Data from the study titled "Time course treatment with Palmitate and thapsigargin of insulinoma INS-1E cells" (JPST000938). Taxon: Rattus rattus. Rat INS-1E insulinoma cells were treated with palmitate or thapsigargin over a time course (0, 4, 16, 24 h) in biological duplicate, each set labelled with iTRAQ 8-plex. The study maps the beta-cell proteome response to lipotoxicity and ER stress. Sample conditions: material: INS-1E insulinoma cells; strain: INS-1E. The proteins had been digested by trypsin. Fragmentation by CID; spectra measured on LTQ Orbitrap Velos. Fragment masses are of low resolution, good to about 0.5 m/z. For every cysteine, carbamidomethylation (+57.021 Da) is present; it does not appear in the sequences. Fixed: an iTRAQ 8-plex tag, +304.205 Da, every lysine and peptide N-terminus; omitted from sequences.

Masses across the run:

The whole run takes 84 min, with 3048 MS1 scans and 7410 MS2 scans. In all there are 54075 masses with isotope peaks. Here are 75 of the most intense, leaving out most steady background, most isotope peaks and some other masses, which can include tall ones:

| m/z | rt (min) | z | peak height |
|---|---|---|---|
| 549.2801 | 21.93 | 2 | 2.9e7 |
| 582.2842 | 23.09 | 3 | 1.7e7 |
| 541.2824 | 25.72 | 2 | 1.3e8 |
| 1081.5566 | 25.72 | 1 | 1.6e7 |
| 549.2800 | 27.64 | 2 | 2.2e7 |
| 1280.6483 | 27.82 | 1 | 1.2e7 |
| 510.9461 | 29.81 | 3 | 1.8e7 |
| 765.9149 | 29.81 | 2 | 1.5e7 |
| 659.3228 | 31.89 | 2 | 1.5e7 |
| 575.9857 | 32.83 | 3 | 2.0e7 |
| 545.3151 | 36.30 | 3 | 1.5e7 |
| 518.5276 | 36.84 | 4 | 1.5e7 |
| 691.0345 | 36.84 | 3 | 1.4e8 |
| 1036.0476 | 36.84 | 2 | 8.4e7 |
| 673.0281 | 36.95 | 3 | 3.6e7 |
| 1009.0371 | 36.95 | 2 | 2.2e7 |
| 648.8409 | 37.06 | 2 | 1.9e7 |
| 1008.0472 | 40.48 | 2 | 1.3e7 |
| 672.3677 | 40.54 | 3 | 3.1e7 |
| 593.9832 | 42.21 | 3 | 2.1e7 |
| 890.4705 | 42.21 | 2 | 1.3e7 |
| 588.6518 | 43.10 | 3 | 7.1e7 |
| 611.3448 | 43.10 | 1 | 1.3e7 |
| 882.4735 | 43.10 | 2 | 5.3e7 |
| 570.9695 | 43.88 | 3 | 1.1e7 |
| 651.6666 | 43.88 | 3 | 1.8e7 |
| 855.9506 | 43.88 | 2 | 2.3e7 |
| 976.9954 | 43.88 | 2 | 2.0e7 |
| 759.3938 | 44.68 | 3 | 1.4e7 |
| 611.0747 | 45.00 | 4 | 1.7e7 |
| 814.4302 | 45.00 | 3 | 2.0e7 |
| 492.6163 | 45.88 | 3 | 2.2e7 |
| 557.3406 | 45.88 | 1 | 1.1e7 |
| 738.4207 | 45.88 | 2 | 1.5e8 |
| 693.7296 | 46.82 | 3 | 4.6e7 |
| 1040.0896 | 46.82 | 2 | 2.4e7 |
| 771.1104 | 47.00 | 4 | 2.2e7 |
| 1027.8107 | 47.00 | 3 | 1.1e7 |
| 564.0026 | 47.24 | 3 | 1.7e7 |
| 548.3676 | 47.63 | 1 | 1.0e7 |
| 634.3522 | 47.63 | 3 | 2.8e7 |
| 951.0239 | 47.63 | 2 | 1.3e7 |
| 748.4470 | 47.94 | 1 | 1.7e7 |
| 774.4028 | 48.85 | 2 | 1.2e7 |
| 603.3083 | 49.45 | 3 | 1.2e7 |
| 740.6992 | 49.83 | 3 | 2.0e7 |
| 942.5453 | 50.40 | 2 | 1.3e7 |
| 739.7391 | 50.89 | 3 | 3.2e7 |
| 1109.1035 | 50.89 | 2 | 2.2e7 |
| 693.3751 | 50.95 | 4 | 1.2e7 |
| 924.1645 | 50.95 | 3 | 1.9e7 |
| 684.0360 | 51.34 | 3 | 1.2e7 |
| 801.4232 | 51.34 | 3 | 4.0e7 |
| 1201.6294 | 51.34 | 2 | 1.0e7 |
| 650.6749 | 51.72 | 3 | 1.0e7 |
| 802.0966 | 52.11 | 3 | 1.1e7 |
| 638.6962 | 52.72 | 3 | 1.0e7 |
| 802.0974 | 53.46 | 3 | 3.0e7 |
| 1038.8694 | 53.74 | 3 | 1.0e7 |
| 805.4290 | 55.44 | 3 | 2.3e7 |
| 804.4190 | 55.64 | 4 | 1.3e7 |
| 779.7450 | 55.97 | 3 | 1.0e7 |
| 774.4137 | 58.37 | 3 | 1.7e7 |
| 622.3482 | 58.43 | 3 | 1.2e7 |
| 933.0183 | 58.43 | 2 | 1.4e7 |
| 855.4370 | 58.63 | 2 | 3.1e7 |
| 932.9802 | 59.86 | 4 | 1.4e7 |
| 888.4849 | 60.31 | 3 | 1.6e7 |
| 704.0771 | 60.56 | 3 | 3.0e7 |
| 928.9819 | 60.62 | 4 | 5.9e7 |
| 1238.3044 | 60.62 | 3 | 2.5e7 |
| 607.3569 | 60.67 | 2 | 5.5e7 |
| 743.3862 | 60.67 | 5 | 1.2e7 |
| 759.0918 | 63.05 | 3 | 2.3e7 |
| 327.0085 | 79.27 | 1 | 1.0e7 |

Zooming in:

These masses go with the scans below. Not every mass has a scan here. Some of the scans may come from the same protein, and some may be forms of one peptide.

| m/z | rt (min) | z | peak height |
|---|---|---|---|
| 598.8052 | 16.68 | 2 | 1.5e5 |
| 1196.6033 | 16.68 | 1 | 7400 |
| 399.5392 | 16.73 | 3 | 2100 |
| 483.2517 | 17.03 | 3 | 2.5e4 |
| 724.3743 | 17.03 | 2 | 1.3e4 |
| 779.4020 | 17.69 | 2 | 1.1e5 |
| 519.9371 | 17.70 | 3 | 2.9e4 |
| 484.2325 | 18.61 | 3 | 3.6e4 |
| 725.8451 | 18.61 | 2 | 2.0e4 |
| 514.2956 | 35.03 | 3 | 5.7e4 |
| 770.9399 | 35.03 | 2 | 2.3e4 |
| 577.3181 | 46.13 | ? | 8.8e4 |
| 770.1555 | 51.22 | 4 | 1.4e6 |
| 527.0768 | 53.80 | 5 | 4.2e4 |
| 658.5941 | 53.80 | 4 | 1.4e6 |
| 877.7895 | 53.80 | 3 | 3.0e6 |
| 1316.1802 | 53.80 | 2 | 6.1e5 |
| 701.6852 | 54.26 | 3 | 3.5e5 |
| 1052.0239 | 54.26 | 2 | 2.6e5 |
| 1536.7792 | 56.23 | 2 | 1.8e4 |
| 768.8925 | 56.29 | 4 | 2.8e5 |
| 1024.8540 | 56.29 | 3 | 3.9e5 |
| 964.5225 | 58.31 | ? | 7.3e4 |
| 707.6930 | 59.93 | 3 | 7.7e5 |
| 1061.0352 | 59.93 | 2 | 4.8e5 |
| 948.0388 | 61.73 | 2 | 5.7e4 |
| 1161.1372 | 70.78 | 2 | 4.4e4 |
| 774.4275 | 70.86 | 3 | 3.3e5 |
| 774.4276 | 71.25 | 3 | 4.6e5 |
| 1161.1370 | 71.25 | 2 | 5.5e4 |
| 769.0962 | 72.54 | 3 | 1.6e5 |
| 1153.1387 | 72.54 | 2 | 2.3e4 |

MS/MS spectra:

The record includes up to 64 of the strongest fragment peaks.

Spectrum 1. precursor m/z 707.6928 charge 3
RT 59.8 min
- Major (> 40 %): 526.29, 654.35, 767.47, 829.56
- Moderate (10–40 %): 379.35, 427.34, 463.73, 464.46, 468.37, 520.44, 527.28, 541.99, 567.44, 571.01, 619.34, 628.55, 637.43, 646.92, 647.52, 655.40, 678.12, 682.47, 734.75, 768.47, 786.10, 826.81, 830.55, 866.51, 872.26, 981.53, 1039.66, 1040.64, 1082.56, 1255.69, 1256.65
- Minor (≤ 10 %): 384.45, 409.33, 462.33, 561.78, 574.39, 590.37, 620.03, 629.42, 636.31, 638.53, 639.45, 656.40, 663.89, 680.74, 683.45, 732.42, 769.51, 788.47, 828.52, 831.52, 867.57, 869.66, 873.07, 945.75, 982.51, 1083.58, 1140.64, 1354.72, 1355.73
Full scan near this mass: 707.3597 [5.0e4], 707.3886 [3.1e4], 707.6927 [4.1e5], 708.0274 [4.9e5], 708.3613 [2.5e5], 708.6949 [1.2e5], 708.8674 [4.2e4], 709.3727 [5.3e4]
Peak assignments:
- 379.35: y3 +M[Oxidation]GR
- 526.29: y4 +M[Oxidation]
- 654.35: y5 +Q
- 767.47: y6 +L
- 384.45: y6 2+
- 866.51: y7 +V
- 981.53: y8 +D
- 1082.56: y9 +T
- 541.99: y9 2+
- 646.92: y11 2+ +PI
- 468.37: b1 +Y
- 567.44: b2 +V
- 682.47: b3 +D
- 829.56: b4 +F
- 1039.66: b6 +PI
- 520.44: b6 2+
- 1140.64: b7 +T
- 571.01: b7 2+
- 1255.69: b8 +D
- 628.55: b8 2+
- 1354.72: b9 +V
- 678.12: b9 2+
- 734.75: b10 2+ +L
- 872.26: b12 2+ +QM[Oxidation]
- 945.75: b13 2+ +M[Oxidation]
- 636.31: y5-H2O
- 527.28: y4 isotope
- 655.40: y5 isotope
- 683.45: b3 isotope
- 768.47: y6 isotope
- 830.55: b4 isotope
- 867.57: y7 isotope
- 982.51: y8 isotope
- 1040.64: b6 isotope
- 1083.58: y9 isotope
- 1256.65: b8 isotope
- 1355.73: b9 isotope
First choice: YVDFPITDVLQM[Oxidation]M[Oxidation]GR
Confidence: 0.99
Also possible: nothing close
Protein: Activating signal cointegrator 1 complex subunit 3 (Ascc3, F1LPQ2, Rattus norvegicus)

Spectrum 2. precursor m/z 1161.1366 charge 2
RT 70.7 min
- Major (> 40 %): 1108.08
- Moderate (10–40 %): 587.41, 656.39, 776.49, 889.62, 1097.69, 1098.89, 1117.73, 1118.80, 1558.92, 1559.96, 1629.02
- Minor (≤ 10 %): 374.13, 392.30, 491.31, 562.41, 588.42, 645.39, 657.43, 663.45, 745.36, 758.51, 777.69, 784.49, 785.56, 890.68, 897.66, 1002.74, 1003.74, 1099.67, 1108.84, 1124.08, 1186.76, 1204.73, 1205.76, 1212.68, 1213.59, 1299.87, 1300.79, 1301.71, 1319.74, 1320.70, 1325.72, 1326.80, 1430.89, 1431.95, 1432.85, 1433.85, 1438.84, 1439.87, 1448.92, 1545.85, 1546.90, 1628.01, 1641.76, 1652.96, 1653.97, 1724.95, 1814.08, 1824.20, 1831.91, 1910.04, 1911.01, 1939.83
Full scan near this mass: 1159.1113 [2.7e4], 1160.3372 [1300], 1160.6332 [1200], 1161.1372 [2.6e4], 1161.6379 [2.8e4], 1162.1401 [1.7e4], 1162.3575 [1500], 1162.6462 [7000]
Peak assignments:
- 1319.74: y11
- 1545.85: y13 +IL
- 392.30: b1 +S
- 491.31: b2 +V
- 562.41: b3 +A
- 663.45: b4 +T
- 776.49: b5 +L
- 889.62: b6 +I
- 1002.74: b7 +L
- 1117.73: b8 +D
- 1430.89: b11 +SLL
- 1558.92: b12 +Q
- 374.13: y3-NH3
- 745.36: y6-H2O
- 1301.71: y11-H2O
- 645.39: b4-H2O
- 758.51: b5-H2O
- 1186.76: b9-H2O
- 1299.87: b10-H2O
- 1204.73: b9 or y10
- 890.68: b6 isotope
- 1003.74: b7 isotope
- 1118.80: b8 isotope
- 1300.79: b10-H2O isotope
- 1320.70: y11 isotope
- 1431.95: b11 isotope
- 1546.90: y13 isotope
- 1559.96: b12 isotope
First choice: SVATLILDSLLQCP[Oxidation]VDTR
Confidence: 0.70
Also possible: nothing close
Protein: Actin related protein 10 (Actr10, A0A8I6A8R4, Rattus norvegicus), if the peptide is right

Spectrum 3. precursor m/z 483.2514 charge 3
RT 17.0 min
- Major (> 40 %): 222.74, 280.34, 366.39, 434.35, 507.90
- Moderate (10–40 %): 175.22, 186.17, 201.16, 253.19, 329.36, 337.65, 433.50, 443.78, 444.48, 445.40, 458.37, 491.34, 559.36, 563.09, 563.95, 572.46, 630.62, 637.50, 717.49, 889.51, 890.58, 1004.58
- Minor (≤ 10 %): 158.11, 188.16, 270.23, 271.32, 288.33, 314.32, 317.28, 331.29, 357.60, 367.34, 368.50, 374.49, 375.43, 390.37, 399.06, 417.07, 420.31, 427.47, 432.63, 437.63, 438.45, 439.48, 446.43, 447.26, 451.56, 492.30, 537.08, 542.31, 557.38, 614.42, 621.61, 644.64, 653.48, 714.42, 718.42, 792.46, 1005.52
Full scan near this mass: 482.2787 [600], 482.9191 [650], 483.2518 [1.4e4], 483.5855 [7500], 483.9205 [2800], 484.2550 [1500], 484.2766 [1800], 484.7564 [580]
Peak assignments:
- 175.22: y1 +R
- 331.29: y2 +R
- 444.48: y3 +I
- 222.74: y3 2+
- 280.34: y4 2+ +D
- 337.65: y5 2+ +N[Deamidated]
- 366.39: y6 2+ +G
- 507.90: y9 2+ +GPE
- 434.35: b1 +E
- 491.34: b2 +G
- 717.49: b4 +PE
- 889.51: b6 +GN[Deamidated]
- 445.40: b6 2+
- 1004.58: b7 +D
- 637.50: b9 2+ +IR
- 314.32: y2-NH3
- 714.42: y6-NH3
- 559.36: y4 or b8 2+
- 492.30: b2 isotope
- 718.42: b4 isotope
- 890.58: b6 isotope
- 1005.52: b7 isotope
First choice: EGPEGN[Deamidated]DIRR
Confidence: 0.99
Also possible: nothing close
Protein: AMP deaminase 2 (Ampd2, Q02356, Rattus norvegicus)

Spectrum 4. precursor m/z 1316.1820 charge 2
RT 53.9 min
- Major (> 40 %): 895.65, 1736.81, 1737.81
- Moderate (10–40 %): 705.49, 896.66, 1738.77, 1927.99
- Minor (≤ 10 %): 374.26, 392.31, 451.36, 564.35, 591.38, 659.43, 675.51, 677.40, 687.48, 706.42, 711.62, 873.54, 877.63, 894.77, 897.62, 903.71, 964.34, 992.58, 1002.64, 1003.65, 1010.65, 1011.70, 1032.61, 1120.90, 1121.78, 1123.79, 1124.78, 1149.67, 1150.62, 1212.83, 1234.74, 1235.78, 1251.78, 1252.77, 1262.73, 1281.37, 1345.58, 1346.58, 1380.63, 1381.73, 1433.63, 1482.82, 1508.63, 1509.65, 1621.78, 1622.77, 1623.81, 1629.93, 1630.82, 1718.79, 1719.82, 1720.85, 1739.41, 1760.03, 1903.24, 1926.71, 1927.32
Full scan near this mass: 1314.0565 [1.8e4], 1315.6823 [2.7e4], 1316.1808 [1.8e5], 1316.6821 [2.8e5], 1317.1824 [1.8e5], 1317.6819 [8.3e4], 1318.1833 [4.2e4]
Peak assignments:
- 451.36: y1 +K
- 564.35: y2 +I
- 711.62: y3 +F
- 895.65: y5 +PS
- 1010.65: y6 +D
- 1123.79: y7 +L
- 1251.78: y8 +Q
- 1482.82: y10 +CA
- 1629.93: y11 +F
- 392.31: b1 +S
- 705.49: b4 +PSE
- 873.54: b6 +PA
- 1002.64: b7 +E
- 1149.67: b8 +F
- 1380.63: b10 +CA
- 1508.63: b11 +Q
- 1621.78: b12 +L
- 1736.81: b13 +D
- 877.63: y5-H2O
- 1234.74: y8-NH3
- 687.48: b4-H2O
- 1718.79: b13-H2O
- 677.40: a4
- 706.42: b4 isotope
- 896.66: y5 isotope
- 1003.65: b7 isotope
- 1011.70: y6 isotope
- 1124.78: y7 isotope
- 1150.62: b8 isotope
- 1235.78: y8-NH3 isotope
- 1252.77: y8 isotope
- 1509.65: b11 isotope
- 1622.77: b12 isotope
- 1630.82: y11 isotope
- 1737.81: b13 isotope
First choice: SPSEPAEFCAQLDPSFIK
Confidence: 0.99
Also possible: nothing close
Protein: 3-mercaptopyruvate sulfurtransferase (Mpst, P97532, Rattus norvegicus)

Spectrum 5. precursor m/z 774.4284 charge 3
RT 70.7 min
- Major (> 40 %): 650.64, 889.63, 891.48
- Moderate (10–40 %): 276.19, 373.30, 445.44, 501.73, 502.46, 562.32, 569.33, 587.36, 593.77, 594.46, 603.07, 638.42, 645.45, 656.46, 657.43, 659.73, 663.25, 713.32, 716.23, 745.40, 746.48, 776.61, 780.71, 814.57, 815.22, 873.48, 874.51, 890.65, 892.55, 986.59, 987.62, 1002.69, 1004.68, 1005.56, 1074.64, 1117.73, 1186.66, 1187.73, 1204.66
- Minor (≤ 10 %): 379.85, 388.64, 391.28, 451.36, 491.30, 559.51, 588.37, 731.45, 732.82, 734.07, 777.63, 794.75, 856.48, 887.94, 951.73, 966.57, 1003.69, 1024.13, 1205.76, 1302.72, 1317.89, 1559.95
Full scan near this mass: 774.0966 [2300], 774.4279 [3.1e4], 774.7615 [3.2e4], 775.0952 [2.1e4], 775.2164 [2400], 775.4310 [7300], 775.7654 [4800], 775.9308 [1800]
Peak assignments:
- 276.19: y2 +TR
- 391.28: y3 +D
- 891.48: y7
- 1004.68: y8 +L
- 559.51: y9 2+ +L
- 491.30: b2 +SV
- 562.32: b3 +A
- 776.61: b5 +TL
- 889.63: b6 +I
- 1002.69: b7 +L
- 1317.89: b10 +DSL
- 659.73: b10 2+
- 716.23: b11 2+ +L
- 745.40: y6-H2O
- 873.48: y7-H2O
- 986.59: y8-H2O
- 1302.72: y11-NH3
- 645.45: b4-H2O
- 650.64: b10-H2O 2+
- 603.07: y10 2+ or b9 2+
- 1117.73: b8 or y9
- 1186.66: b9-H2O or y10-H2O
- 1204.66: y10 or b9
- 746.48: y6-H2O isotope
- 777.63: b5 isotope
- 890.65: b6 isotope
- 892.55: y7 isotope
- 987.62: y8-H2O isotope
- 1003.69: b7 isotope
- 1005.56: y8 isotope
First choice: SVATLILDSLLQCP[Oxidation]VDTR
Confidence: 0.70
Also possible: nothing close
Protein: Actin related protein 10 (Actr10, A0A8I6A8R4, Rattus norvegicus), if the peptide is right

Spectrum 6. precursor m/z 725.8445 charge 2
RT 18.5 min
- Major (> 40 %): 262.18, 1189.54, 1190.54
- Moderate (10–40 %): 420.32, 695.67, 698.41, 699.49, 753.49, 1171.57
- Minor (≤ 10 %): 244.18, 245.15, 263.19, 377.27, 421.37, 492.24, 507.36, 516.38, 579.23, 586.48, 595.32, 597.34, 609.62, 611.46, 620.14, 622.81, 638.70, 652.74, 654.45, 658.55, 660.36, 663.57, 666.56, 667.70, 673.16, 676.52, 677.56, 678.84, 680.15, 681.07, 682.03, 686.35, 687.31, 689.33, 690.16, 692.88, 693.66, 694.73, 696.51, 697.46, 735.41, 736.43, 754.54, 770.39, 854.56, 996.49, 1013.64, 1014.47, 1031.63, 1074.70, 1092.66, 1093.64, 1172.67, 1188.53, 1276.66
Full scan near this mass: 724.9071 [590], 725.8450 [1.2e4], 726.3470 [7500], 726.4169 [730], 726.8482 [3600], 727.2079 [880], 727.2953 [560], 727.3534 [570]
Peak assignments:
- 262.18: y2 +SR
- 377.27: y3 +D
- 597.34: y5 +GY
- 753.49: y6 +R
- 1031.63: y8 +YD
- 516.38: y8 2+
- 420.32: b1 +D
- 698.41: b3 +YD
- 854.56: b4 +R
- 1074.70: b6 +GY
- 1189.54: b7 +D
- 1276.66: b8 +S
- 244.18: y2-H2O
- 579.23: y5-H2O
- 735.41: y6-H2O
- 1171.57: b7-H2O
- 421.37: b1 isotope
- 699.49: b3 isotope
- 754.54: y6 isotope
- 1190.54: b7 isotope
First choice: DYDRGYDSR
Confidence: 0.99
Also possible: nothing close
Protein: Eukaryotic translation initiation factor 4B (Eif4b, Q5RKG9, Rattus norvegicus)

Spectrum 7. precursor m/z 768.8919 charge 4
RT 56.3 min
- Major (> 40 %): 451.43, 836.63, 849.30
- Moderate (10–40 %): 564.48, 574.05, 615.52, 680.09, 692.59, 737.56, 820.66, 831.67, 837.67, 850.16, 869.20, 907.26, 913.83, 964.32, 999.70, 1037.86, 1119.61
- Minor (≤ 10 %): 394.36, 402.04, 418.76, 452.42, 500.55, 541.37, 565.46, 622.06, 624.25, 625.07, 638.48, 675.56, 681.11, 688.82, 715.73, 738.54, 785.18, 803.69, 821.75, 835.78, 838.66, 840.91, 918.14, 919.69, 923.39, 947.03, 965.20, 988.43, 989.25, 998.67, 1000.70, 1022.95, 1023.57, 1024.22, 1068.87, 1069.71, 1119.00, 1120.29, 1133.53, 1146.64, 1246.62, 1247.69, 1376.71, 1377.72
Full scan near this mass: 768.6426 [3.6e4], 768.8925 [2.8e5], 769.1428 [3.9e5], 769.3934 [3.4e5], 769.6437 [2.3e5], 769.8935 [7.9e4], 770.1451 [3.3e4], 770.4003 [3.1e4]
Peak assignments:
- 451.43: y1 +K
- 564.48: y2 +L
- 692.59: y3 +Q
- 820.66: y4 +Q
- 919.69: y5 +V
- 622.06: y7 2+ +YC
- 849.30: y11 2+
- 913.83: y12 2+ +E
- 964.32: y13 2+ +T
- 1037.86: y14 2+ +M[Oxidation]
- 638.48: b3 +GFE
- 836.63: b5 +VV
- 999.70: b6 +Y
- 1146.64: b7 +M[Oxidation]
- 574.05: b7 2+
- 1376.71: b9 +TE
- 675.56: y3-NH3
- 803.69: y4-NH3
- 785.18: b11-H2O 2+
- 907.26: b13-H2O 2+
- 1068.87: b15-H2O 2+
- 737.56: b4 or b10 2+
- 452.42: y1 isotope
- 565.46: y2 isotope
- 821.75: y4 isotope
- 837.67: b5 isotope
- 1000.70: b6 isotope
- 1377.72: b9 isotope
First choice: GFEVVYM[Oxidation]TEPIDEYCVQQLK
Confidence: 0.99
Also possible: nothing close
Protein: Heat shock protein HSP 90-beta (Hsp90ab1, P34058, Rattus norvegicus)

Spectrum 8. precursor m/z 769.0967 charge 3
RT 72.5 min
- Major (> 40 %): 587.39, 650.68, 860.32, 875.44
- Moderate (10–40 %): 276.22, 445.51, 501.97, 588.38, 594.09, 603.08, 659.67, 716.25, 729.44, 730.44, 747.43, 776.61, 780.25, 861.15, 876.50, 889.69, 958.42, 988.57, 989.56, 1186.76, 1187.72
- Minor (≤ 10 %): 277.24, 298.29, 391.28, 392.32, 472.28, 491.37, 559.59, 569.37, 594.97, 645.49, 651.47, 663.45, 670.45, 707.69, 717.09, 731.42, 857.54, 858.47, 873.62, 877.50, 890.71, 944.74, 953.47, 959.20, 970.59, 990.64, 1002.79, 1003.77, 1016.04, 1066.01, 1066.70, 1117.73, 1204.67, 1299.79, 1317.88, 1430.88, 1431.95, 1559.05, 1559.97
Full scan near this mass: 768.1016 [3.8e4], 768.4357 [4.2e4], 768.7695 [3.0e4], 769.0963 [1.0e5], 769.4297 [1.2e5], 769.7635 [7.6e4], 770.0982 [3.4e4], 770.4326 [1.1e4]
Peak assignments:
- 276.22: y2 +TR
- 391.28: y3 +D
- 587.39: y5 +PV
- 747.43: y6 +C
- 875.44: y7 +Q
- 988.57: y8 +L
- 392.32: b1 +S
- 491.37: b2 +V
- 663.45: b4 +AT
- 776.61: b5 +L
- 889.69: b6 +I
- 445.51: b6 2+
- 1002.79: b7 +L
- 501.97: b7 2+
- 1117.73: b8 +D
- 1204.67: b9 +S
- 603.08: b9 2+
- 1317.88: b10 +L
- 659.67: b10 2+
- 1430.88: b11 +L
- 716.25: b11 2+
- 1559.05: b12 +Q
- 780.25: b12 2+
- 860.32: b13 2+ +C
- 958.42: b15 2+ +PV
- 1016.04: b16 2+ +D
- 472.28: y4-H2O
- 569.37: y5-H2O
- 729.44: y6-H2O
- 730.44: y6-NH3
- 857.54: y7-H2O
- 858.47: y7-NH3
- 970.59: y8-H2O
- 645.49: b4-H2O
- 1186.76: b9-H2O
- 594.09: b9-H2O 2+
- 1299.79: b10-H2O
- 650.68: b10-H2O 2+
- 588.38: y5 isotope
- 731.42: y6-NH3 isotope
- 876.50: y7 isotope
- 890.71: b6 isotope
- 989.56: y8 isotope
- 1003.77: b7 isotope
- 1187.72: b9-H2O isotope
- 1431.95: b11 isotope
- 1559.97: b12 isotope
First choice: SVATLILDSLLQCPVDTR
Confidence: 0.99
Also possible: nothing close
Protein: Actin related protein 10 (Actr10, A0A8I6A8R4, Rattus norvegicus)

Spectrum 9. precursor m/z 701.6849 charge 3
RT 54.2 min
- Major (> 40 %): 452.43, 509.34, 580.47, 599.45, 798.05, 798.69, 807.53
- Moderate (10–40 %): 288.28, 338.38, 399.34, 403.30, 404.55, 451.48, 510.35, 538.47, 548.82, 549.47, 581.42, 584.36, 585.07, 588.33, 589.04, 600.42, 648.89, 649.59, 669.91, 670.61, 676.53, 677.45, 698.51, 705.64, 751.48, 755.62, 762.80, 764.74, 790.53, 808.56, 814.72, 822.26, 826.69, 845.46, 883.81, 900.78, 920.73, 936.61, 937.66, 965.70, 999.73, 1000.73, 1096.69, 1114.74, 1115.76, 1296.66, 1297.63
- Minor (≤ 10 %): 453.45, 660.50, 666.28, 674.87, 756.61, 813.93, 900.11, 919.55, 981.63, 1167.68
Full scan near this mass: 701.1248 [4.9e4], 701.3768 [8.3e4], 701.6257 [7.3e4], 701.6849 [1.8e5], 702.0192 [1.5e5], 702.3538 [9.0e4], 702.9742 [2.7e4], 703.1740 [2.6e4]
Peak assignments:
- 338.38: y2 +YR
- 509.34: y4 +GN
- 580.47: y5 +A
- 807.53: y7 +IN
- 936.61: y8 +E
- 674.87: y12 2+
- 599.45: b2 +FF
- 698.51: b3 +V
- 755.62: b4 +G
- 981.63: b6 +PE
- 1096.69: b7 +D
- 1167.68: b8 +A
- 584.36: b8 2+
- 648.89: b9 2+ +E
- 705.64: b10 2+ +I
- 762.80: b11 2+ +N
- 798.05: b12 2+ +A
- 883.81: b14 2+ +GN
- 677.45: y6-NH3
- 790.53: y7-NH3
- 919.55: y8-NH3
- 670.61: a3
- 452.43: b1 or y3
- 826.69: y15 2+ or b13 2+
- 510.35: y4 isotope
- 581.42: y5 isotope
- 600.42: b2 isotope
- 756.61: b4 isotope
- 808.56: y7 isotope
- 937.66: y8 isotope
First choice: FFVGPEDAEINAGNYR
Confidence: 0.99
Also possible: nothing close
Protein: Inositol hexakisphosphate and diphosphoinositol-pentakisphosphate kinase (Ppip5k2, A0ABK0LQY2, Rattus norvegicus)

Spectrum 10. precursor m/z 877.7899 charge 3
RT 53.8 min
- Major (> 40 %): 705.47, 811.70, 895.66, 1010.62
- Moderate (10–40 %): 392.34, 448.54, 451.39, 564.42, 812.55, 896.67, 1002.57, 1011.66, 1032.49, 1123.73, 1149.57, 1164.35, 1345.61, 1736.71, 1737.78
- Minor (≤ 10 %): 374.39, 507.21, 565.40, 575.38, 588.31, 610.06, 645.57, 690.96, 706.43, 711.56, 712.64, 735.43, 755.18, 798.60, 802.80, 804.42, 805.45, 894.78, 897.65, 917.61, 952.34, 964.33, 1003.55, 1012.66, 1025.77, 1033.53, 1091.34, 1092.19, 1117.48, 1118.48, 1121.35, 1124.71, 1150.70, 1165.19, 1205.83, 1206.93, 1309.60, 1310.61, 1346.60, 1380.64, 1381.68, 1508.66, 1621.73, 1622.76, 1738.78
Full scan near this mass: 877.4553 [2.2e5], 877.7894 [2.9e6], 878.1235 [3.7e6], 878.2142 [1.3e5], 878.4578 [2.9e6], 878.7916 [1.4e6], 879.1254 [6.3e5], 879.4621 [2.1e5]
Same neutral mass as scan 4, at another charge and at about the same time. Recurring here: scan 4's b11, b12, y1, y2, y3, y5, y6 and y7.
Peak assignments:
- 451.39: y1 +K
- 564.42: y2 +I
- 711.56: y3 +F
- 798.60: y4 +S
- 895.66: y5 +P
- 448.54: y5 2+
- 1010.62: y6 +D
- 1123.73: y7 +L
- 964.33: y14 2+
- 392.34: b1 +S
- 705.47: b4 +PSE
- 1002.57: b7 +PAE
- 1149.57: b8 +F
- 1309.60: b9 +C
- 1380.64: b10 +A
- 690.96: b10 2+
- 1508.66: b11 +Q
- 1621.73: b12 +L
- 811.70: b12 2+
- 917.61: b14 2+ +DP
- 565.40: y2 isotope
- 706.43: b4 isotope
- 712.64: y3 isotope
- 896.67: y5 isotope
- 1003.55: b7 isotope
- 1011.66: y6 isotope
- 1124.71: y7 isotope
- 1150.70: b8 isotope
- 1310.61: b9 isotope
- 1381.68: b10 isotope
- 1622.76: b12 isotope
First choice: SPSEPAEFCAQLDPSFIK
Confidence: 0.99
Also possible: nothing close
Protein: 3-mercaptopyruvate sulfurtransferase (Mpst, P97532, Rattus norvegicus)

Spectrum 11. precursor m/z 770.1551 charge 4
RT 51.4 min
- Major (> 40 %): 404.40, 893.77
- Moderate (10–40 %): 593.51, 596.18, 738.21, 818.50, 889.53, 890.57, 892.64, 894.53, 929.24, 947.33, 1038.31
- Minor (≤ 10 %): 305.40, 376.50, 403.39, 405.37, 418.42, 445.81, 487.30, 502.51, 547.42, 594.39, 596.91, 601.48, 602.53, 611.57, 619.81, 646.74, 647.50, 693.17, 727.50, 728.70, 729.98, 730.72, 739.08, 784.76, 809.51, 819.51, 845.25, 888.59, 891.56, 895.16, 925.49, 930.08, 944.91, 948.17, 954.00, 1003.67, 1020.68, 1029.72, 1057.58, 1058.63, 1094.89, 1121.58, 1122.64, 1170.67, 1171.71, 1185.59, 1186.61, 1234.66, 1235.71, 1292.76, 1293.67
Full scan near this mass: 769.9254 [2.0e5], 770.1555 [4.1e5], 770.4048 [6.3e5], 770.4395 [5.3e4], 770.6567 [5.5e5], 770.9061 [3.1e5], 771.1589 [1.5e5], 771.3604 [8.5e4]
Peak assignments:
- 1185.59: y11
- 593.51: y11 2+
- 893.77: y14 2+ +PAK
- 596.18: y14 3+
- 929.24: y15 2+ +A
- 1038.31: y16 2+ +W[Dioxidation]
- 1094.89: y17 2+ +L
- 404.40: b1 +V
- 727.50: b4 +PPE
- 1003.67: b6 +YL
- 1292.76: b8 +W[Dioxidation]A
- 947.33: b11 2+ +PAK
- 405.37: b1 isotope
- 728.70: b4 isotope
- 1186.61: y11 isotope
- 1293.67: b8 isotope
First choice: VPPEYLW[Dioxidation]APAKPPEDASDRADL
Confidence: 0.40
Also possible: nothing close
Protein: Selenoprotein M (Selenom, A0A0G2JZZ4, Rattus norvegicus), if the peptide is right

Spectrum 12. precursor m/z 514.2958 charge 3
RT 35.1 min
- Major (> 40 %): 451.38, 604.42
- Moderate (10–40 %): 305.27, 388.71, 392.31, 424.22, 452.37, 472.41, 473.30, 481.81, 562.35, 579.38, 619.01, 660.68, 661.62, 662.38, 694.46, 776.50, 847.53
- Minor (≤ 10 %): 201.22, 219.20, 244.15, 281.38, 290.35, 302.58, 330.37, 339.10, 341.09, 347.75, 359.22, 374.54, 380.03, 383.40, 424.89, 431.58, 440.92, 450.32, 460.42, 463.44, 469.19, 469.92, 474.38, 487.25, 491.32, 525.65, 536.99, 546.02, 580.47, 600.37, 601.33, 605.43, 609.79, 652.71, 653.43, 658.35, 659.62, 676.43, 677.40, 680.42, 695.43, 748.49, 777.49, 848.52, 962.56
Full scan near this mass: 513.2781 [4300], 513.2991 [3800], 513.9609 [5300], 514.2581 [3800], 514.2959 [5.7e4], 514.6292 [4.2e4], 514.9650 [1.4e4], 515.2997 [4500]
Peak assignments:
- 451.38: y1 +K
- 579.38: y2 +Q
- 290.35: y2 2+
- 694.46: y3 +D
- 347.75: y3 2+
- 383.40: y4 2+ +A
- 440.92: y5 2+ +D
- 469.19: y6 2+ +G
- 392.31: b1 +S
- 491.32: b2 +V
- 604.42: b3 +L
- 661.62: b4 +G
- 776.50: b5 +D
- 388.71: b5 2+
- 847.53: b6 +A
- 424.22: b6 2+
- 962.56: b7 +D
- 481.81: b7 2+
- 546.02: b8 2+ +Q
- 562.35: y2-NH3
- 676.43: y3-H2O
- 677.40: y3-NH3
- 463.44: a2
- 452.37: y1 isotope
- 580.47: y2 isotope
- 605.43: b3 isotope
- 695.43: y3 isotope
- 777.49: b5 isotope
- 848.52: b6 isotope
First choice: SVLGDADQK
Confidence: 0.99
Also possible: nothing close
Protein: Alanine--tRNA ligase, cytoplasmic (Aars1, P50475, Rattus norvegicus)

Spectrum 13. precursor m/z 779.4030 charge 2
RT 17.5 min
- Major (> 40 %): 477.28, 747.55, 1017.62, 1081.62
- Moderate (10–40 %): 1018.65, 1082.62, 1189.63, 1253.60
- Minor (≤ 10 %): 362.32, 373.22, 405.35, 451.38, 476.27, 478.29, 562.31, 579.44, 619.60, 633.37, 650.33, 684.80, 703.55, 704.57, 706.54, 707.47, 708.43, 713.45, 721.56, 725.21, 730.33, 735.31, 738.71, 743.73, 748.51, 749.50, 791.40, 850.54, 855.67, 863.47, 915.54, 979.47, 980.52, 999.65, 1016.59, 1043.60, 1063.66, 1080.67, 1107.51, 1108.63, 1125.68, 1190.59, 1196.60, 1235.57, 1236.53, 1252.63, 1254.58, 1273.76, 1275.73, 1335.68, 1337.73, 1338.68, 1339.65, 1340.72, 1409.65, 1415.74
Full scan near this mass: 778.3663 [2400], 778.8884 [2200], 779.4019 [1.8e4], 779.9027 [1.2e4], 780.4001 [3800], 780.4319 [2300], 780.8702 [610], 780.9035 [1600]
Peak assignments:
- 451.38: y1 +K
- 579.44: y2 +Q
- 708.43: y3 +E
- 1081.62: y6 +PEM[Oxidation]
- 362.32: b1 +G
- 477.28: b2 +D
- 703.55: b4 +PE
- 850.54: b5 +M[Oxidation]
- 979.47: b6 +E
- 1107.51: b7 +Q
- 562.31: y2-NH3
- 1063.66: y6-H2O
- 478.29: b2 isotope
- 980.52: b6 isotope
- 1082.62: y6 isotope
- 1108.63: b7 isotope
First choice: GDPEM[Oxidation]EQK
Confidence: 0.99
Also possible: nothing close
Protein: Phosphoribosylformylglycinamidine synthase (Pfas, D4AB17, Rattus norvegicus)

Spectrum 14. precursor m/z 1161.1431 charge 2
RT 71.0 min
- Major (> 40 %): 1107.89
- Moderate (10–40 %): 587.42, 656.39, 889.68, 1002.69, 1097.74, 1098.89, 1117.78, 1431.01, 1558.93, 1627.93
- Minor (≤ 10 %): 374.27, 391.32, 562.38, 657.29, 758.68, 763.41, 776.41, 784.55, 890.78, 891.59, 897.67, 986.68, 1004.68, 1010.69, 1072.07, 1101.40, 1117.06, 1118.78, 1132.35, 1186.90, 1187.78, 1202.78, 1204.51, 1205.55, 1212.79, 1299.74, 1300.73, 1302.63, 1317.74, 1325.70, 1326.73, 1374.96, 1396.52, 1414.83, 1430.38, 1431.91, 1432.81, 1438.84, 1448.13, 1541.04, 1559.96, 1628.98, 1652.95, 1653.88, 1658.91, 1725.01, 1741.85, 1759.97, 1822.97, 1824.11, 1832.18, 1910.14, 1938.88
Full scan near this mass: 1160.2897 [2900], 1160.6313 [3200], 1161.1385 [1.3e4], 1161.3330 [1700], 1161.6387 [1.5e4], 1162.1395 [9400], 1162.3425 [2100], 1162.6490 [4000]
Relative to scan 8, the neutral mass is about 16.00 Da heavier. The peaks in common include scan 8's b5, b6, b7, b8, b10, b11, b12 and y3. Moved by the same mass: that scan's y6 to 763.41, y7 to 891.59, y8 to 1004.68.
Peak assignments:
- 391.32: y3 +DTR
- 763.41: y6 +CP[Oxidation]V
- 891.59: y7 +Q
- 1004.68: y8 +L
- 1432.81: y12
- 1658.91: y14 +LI
- 1759.97: y15 +T
- 562.38: b3 +SVA
- 776.41: b5 +TL
- 889.68: b6 +I
- 1002.69: b7 +L
- 1117.78: b8 +D
- 1317.74: b10 +SL
- 1431.01: b11 +L
- 1558.93: b12 +Q
- 1832.18: b14 +CP[Oxidation]
- 374.27: y3-NH3
- 1302.63: y11-NH3
- 1414.83: y12-H2O
- 1741.85: y15-H2O
- 758.68: b5-H2O
- 1299.74: b10-H2O
- 1541.04: b12-H2O
- 890.78: b6 isotope
- 1118.78: b8 isotope
- 1300.73: b10-H2O isotope
- 1431.91: b11 isotope
- 1559.96: b12 isotope
First choice: SVATLILDSLLQCP[Oxidation]VDTR
Confidence: 0.85
Also possible: nothing close
Protein: Actin related protein 10 (Actr10, A0A8I6A8R4, Rattus norvegicus)

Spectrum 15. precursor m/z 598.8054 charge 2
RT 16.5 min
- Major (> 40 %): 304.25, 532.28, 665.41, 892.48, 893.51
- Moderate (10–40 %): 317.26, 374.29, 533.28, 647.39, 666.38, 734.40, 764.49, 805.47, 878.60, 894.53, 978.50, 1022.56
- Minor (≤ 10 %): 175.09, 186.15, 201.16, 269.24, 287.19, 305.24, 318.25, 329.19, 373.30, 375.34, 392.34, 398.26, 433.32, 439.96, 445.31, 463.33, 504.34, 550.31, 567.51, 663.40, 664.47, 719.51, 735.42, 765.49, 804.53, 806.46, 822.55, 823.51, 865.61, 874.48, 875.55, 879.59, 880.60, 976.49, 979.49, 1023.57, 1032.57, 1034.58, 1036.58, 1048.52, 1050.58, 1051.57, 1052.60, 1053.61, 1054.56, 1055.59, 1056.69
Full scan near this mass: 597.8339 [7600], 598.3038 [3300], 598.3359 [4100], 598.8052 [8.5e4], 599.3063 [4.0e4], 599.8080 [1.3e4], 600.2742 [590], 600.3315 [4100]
Peak assignments:
- 175.09: y1 +R
- 304.25: y2 +E
- 433.32: y3 +E
- 532.28: y4 +V
- 647.39: y5 +D
- 734.40: y6 +S
- 805.47: y7 +A
- 392.34: b1 +S
- 463.33: b2 +A
- 550.31: b3 +S
- 665.41: b4 +D
- 764.49: b5 +V
- 1022.56: b7 +EE
- 287.19: y2-NH3
- 445.31: b2-H2O
- 875.55: b6-H2O
- 533.28: y4 isotope
- 666.38: b4 isotope
- 735.42: y6 isotope
- 765.49: b5 isotope
- 806.46: y7 isotope
- 1023.57: b7 isotope
First choice: SASDVEER
Confidence: 0.99
Also possible: nothing close
Protein: Son of sevenless homolog 1 (Drosophila) (Sos1, A6H9Q3, Rattus norvegicus)

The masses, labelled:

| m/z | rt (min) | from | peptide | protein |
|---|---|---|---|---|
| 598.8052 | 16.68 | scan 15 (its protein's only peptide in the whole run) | SASDVEER | Sos1 (rests on one peptide) |
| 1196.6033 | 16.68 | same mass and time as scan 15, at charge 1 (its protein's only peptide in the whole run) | SASDVEER | Sos1 (rests on one peptide) |
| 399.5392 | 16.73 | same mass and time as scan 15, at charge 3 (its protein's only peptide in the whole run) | SASDVEER | Sos1 (rests on one peptide) |
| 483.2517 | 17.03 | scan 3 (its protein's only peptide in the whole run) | EGPEGN[Deamidated]DIRR | Ampd2 (rests on one peptide) |
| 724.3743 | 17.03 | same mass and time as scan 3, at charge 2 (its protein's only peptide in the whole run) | EGPEGN[Deamidated]DIRR | Ampd2 (rests on one peptide) |
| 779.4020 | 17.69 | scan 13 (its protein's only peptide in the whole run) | GDPEM[Oxidation]EQK | Pfas (rests on one peptide) |
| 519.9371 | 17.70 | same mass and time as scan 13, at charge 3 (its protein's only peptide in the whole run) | GDPEM[Oxidation]EQK | Pfas (rests on one peptide) |
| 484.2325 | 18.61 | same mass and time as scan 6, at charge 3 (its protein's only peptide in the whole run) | DYDRGYDSR | Eif4b (rests on one peptide) |
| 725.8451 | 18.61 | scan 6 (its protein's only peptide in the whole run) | DYDRGYDSR | Eif4b (rests on one peptide) |
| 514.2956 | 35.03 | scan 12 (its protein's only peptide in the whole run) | SVLGDADQK | Aars1 (rests on one peptide) |
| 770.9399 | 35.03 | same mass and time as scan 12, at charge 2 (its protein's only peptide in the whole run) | SVLGDADQK | Aars1 (rests on one peptide) |
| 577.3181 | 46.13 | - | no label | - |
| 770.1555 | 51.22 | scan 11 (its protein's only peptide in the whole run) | VPPEYLW[Dioxidation]APAKPPEDASDRADL (only a guess) | Selenom, if the peptide is right (rests on one peptide) |
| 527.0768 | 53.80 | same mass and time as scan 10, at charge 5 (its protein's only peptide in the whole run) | SPSEPAEFCAQLDPSFIK | Mpst (rests on one peptide) |
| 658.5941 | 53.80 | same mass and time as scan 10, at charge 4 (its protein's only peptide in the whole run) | SPSEPAEFCAQLDPSFIK | Mpst (rests on one peptide) |
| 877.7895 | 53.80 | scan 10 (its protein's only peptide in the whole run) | SPSEPAEFCAQLDPSFIK | Mpst (rests on one peptide) |
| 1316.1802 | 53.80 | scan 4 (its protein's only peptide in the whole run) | SPSEPAEFCAQLDPSFIK | Mpst (rests on one peptide) |
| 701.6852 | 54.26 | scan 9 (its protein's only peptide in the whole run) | FFVGPEDAEINAGNYR | Ppip5k2 (rests on one peptide) |
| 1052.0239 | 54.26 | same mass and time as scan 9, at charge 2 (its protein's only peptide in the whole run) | FFVGPEDAEINAGNYR | Ppip5k2 (rests on one peptide) |
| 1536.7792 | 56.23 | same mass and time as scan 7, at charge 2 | GFEVVYM[Oxidation]TEPIDEYCVQQLK | Hsp90ab1 |
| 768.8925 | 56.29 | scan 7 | GFEVVYM[Oxidation]TEPIDEYCVQQLK | Hsp90ab1 |
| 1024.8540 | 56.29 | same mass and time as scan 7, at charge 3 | GFEVVYM[Oxidation]TEPIDEYCVQQLK | Hsp90ab1 |
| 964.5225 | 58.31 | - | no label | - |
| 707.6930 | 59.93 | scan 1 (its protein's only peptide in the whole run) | YVDFPITDVLQM[Oxidation]M[Oxidation]GR | Ascc3 (rests on one peptide) |
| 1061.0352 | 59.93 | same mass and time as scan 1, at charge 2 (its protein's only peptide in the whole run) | YVDFPITDVLQM[Oxidation]M[Oxidation]GR | Ascc3 (rests on one peptide) |
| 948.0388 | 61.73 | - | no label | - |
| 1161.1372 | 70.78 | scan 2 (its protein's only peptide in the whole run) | SVATLILDSLLQCP[Oxidation]VDTR (uncertain) | Actr10, if the peptide is right (rests on one peptide) |
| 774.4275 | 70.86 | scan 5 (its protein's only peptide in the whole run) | SVATLILDSLLQCP[Oxidation]VDTR (uncertain) | Actr10, if the peptide is right (rests on one peptide) |
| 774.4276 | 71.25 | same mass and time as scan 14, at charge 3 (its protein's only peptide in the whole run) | SVATLILDSLLQCP[Oxidation]VDTR | Actr10 (rests on one peptide) |
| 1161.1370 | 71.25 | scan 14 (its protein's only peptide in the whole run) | SVATLILDSLLQCP[Oxidation]VDTR | Actr10 (rests on one peptide) |
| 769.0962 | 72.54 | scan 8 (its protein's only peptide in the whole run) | SVATLILDSLLQCPVDTR | Actr10 (rests on one peptide) |
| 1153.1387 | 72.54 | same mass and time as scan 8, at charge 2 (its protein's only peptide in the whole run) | SVATLILDSLLQCPVDTR | Actr10 (rests on one peptide) |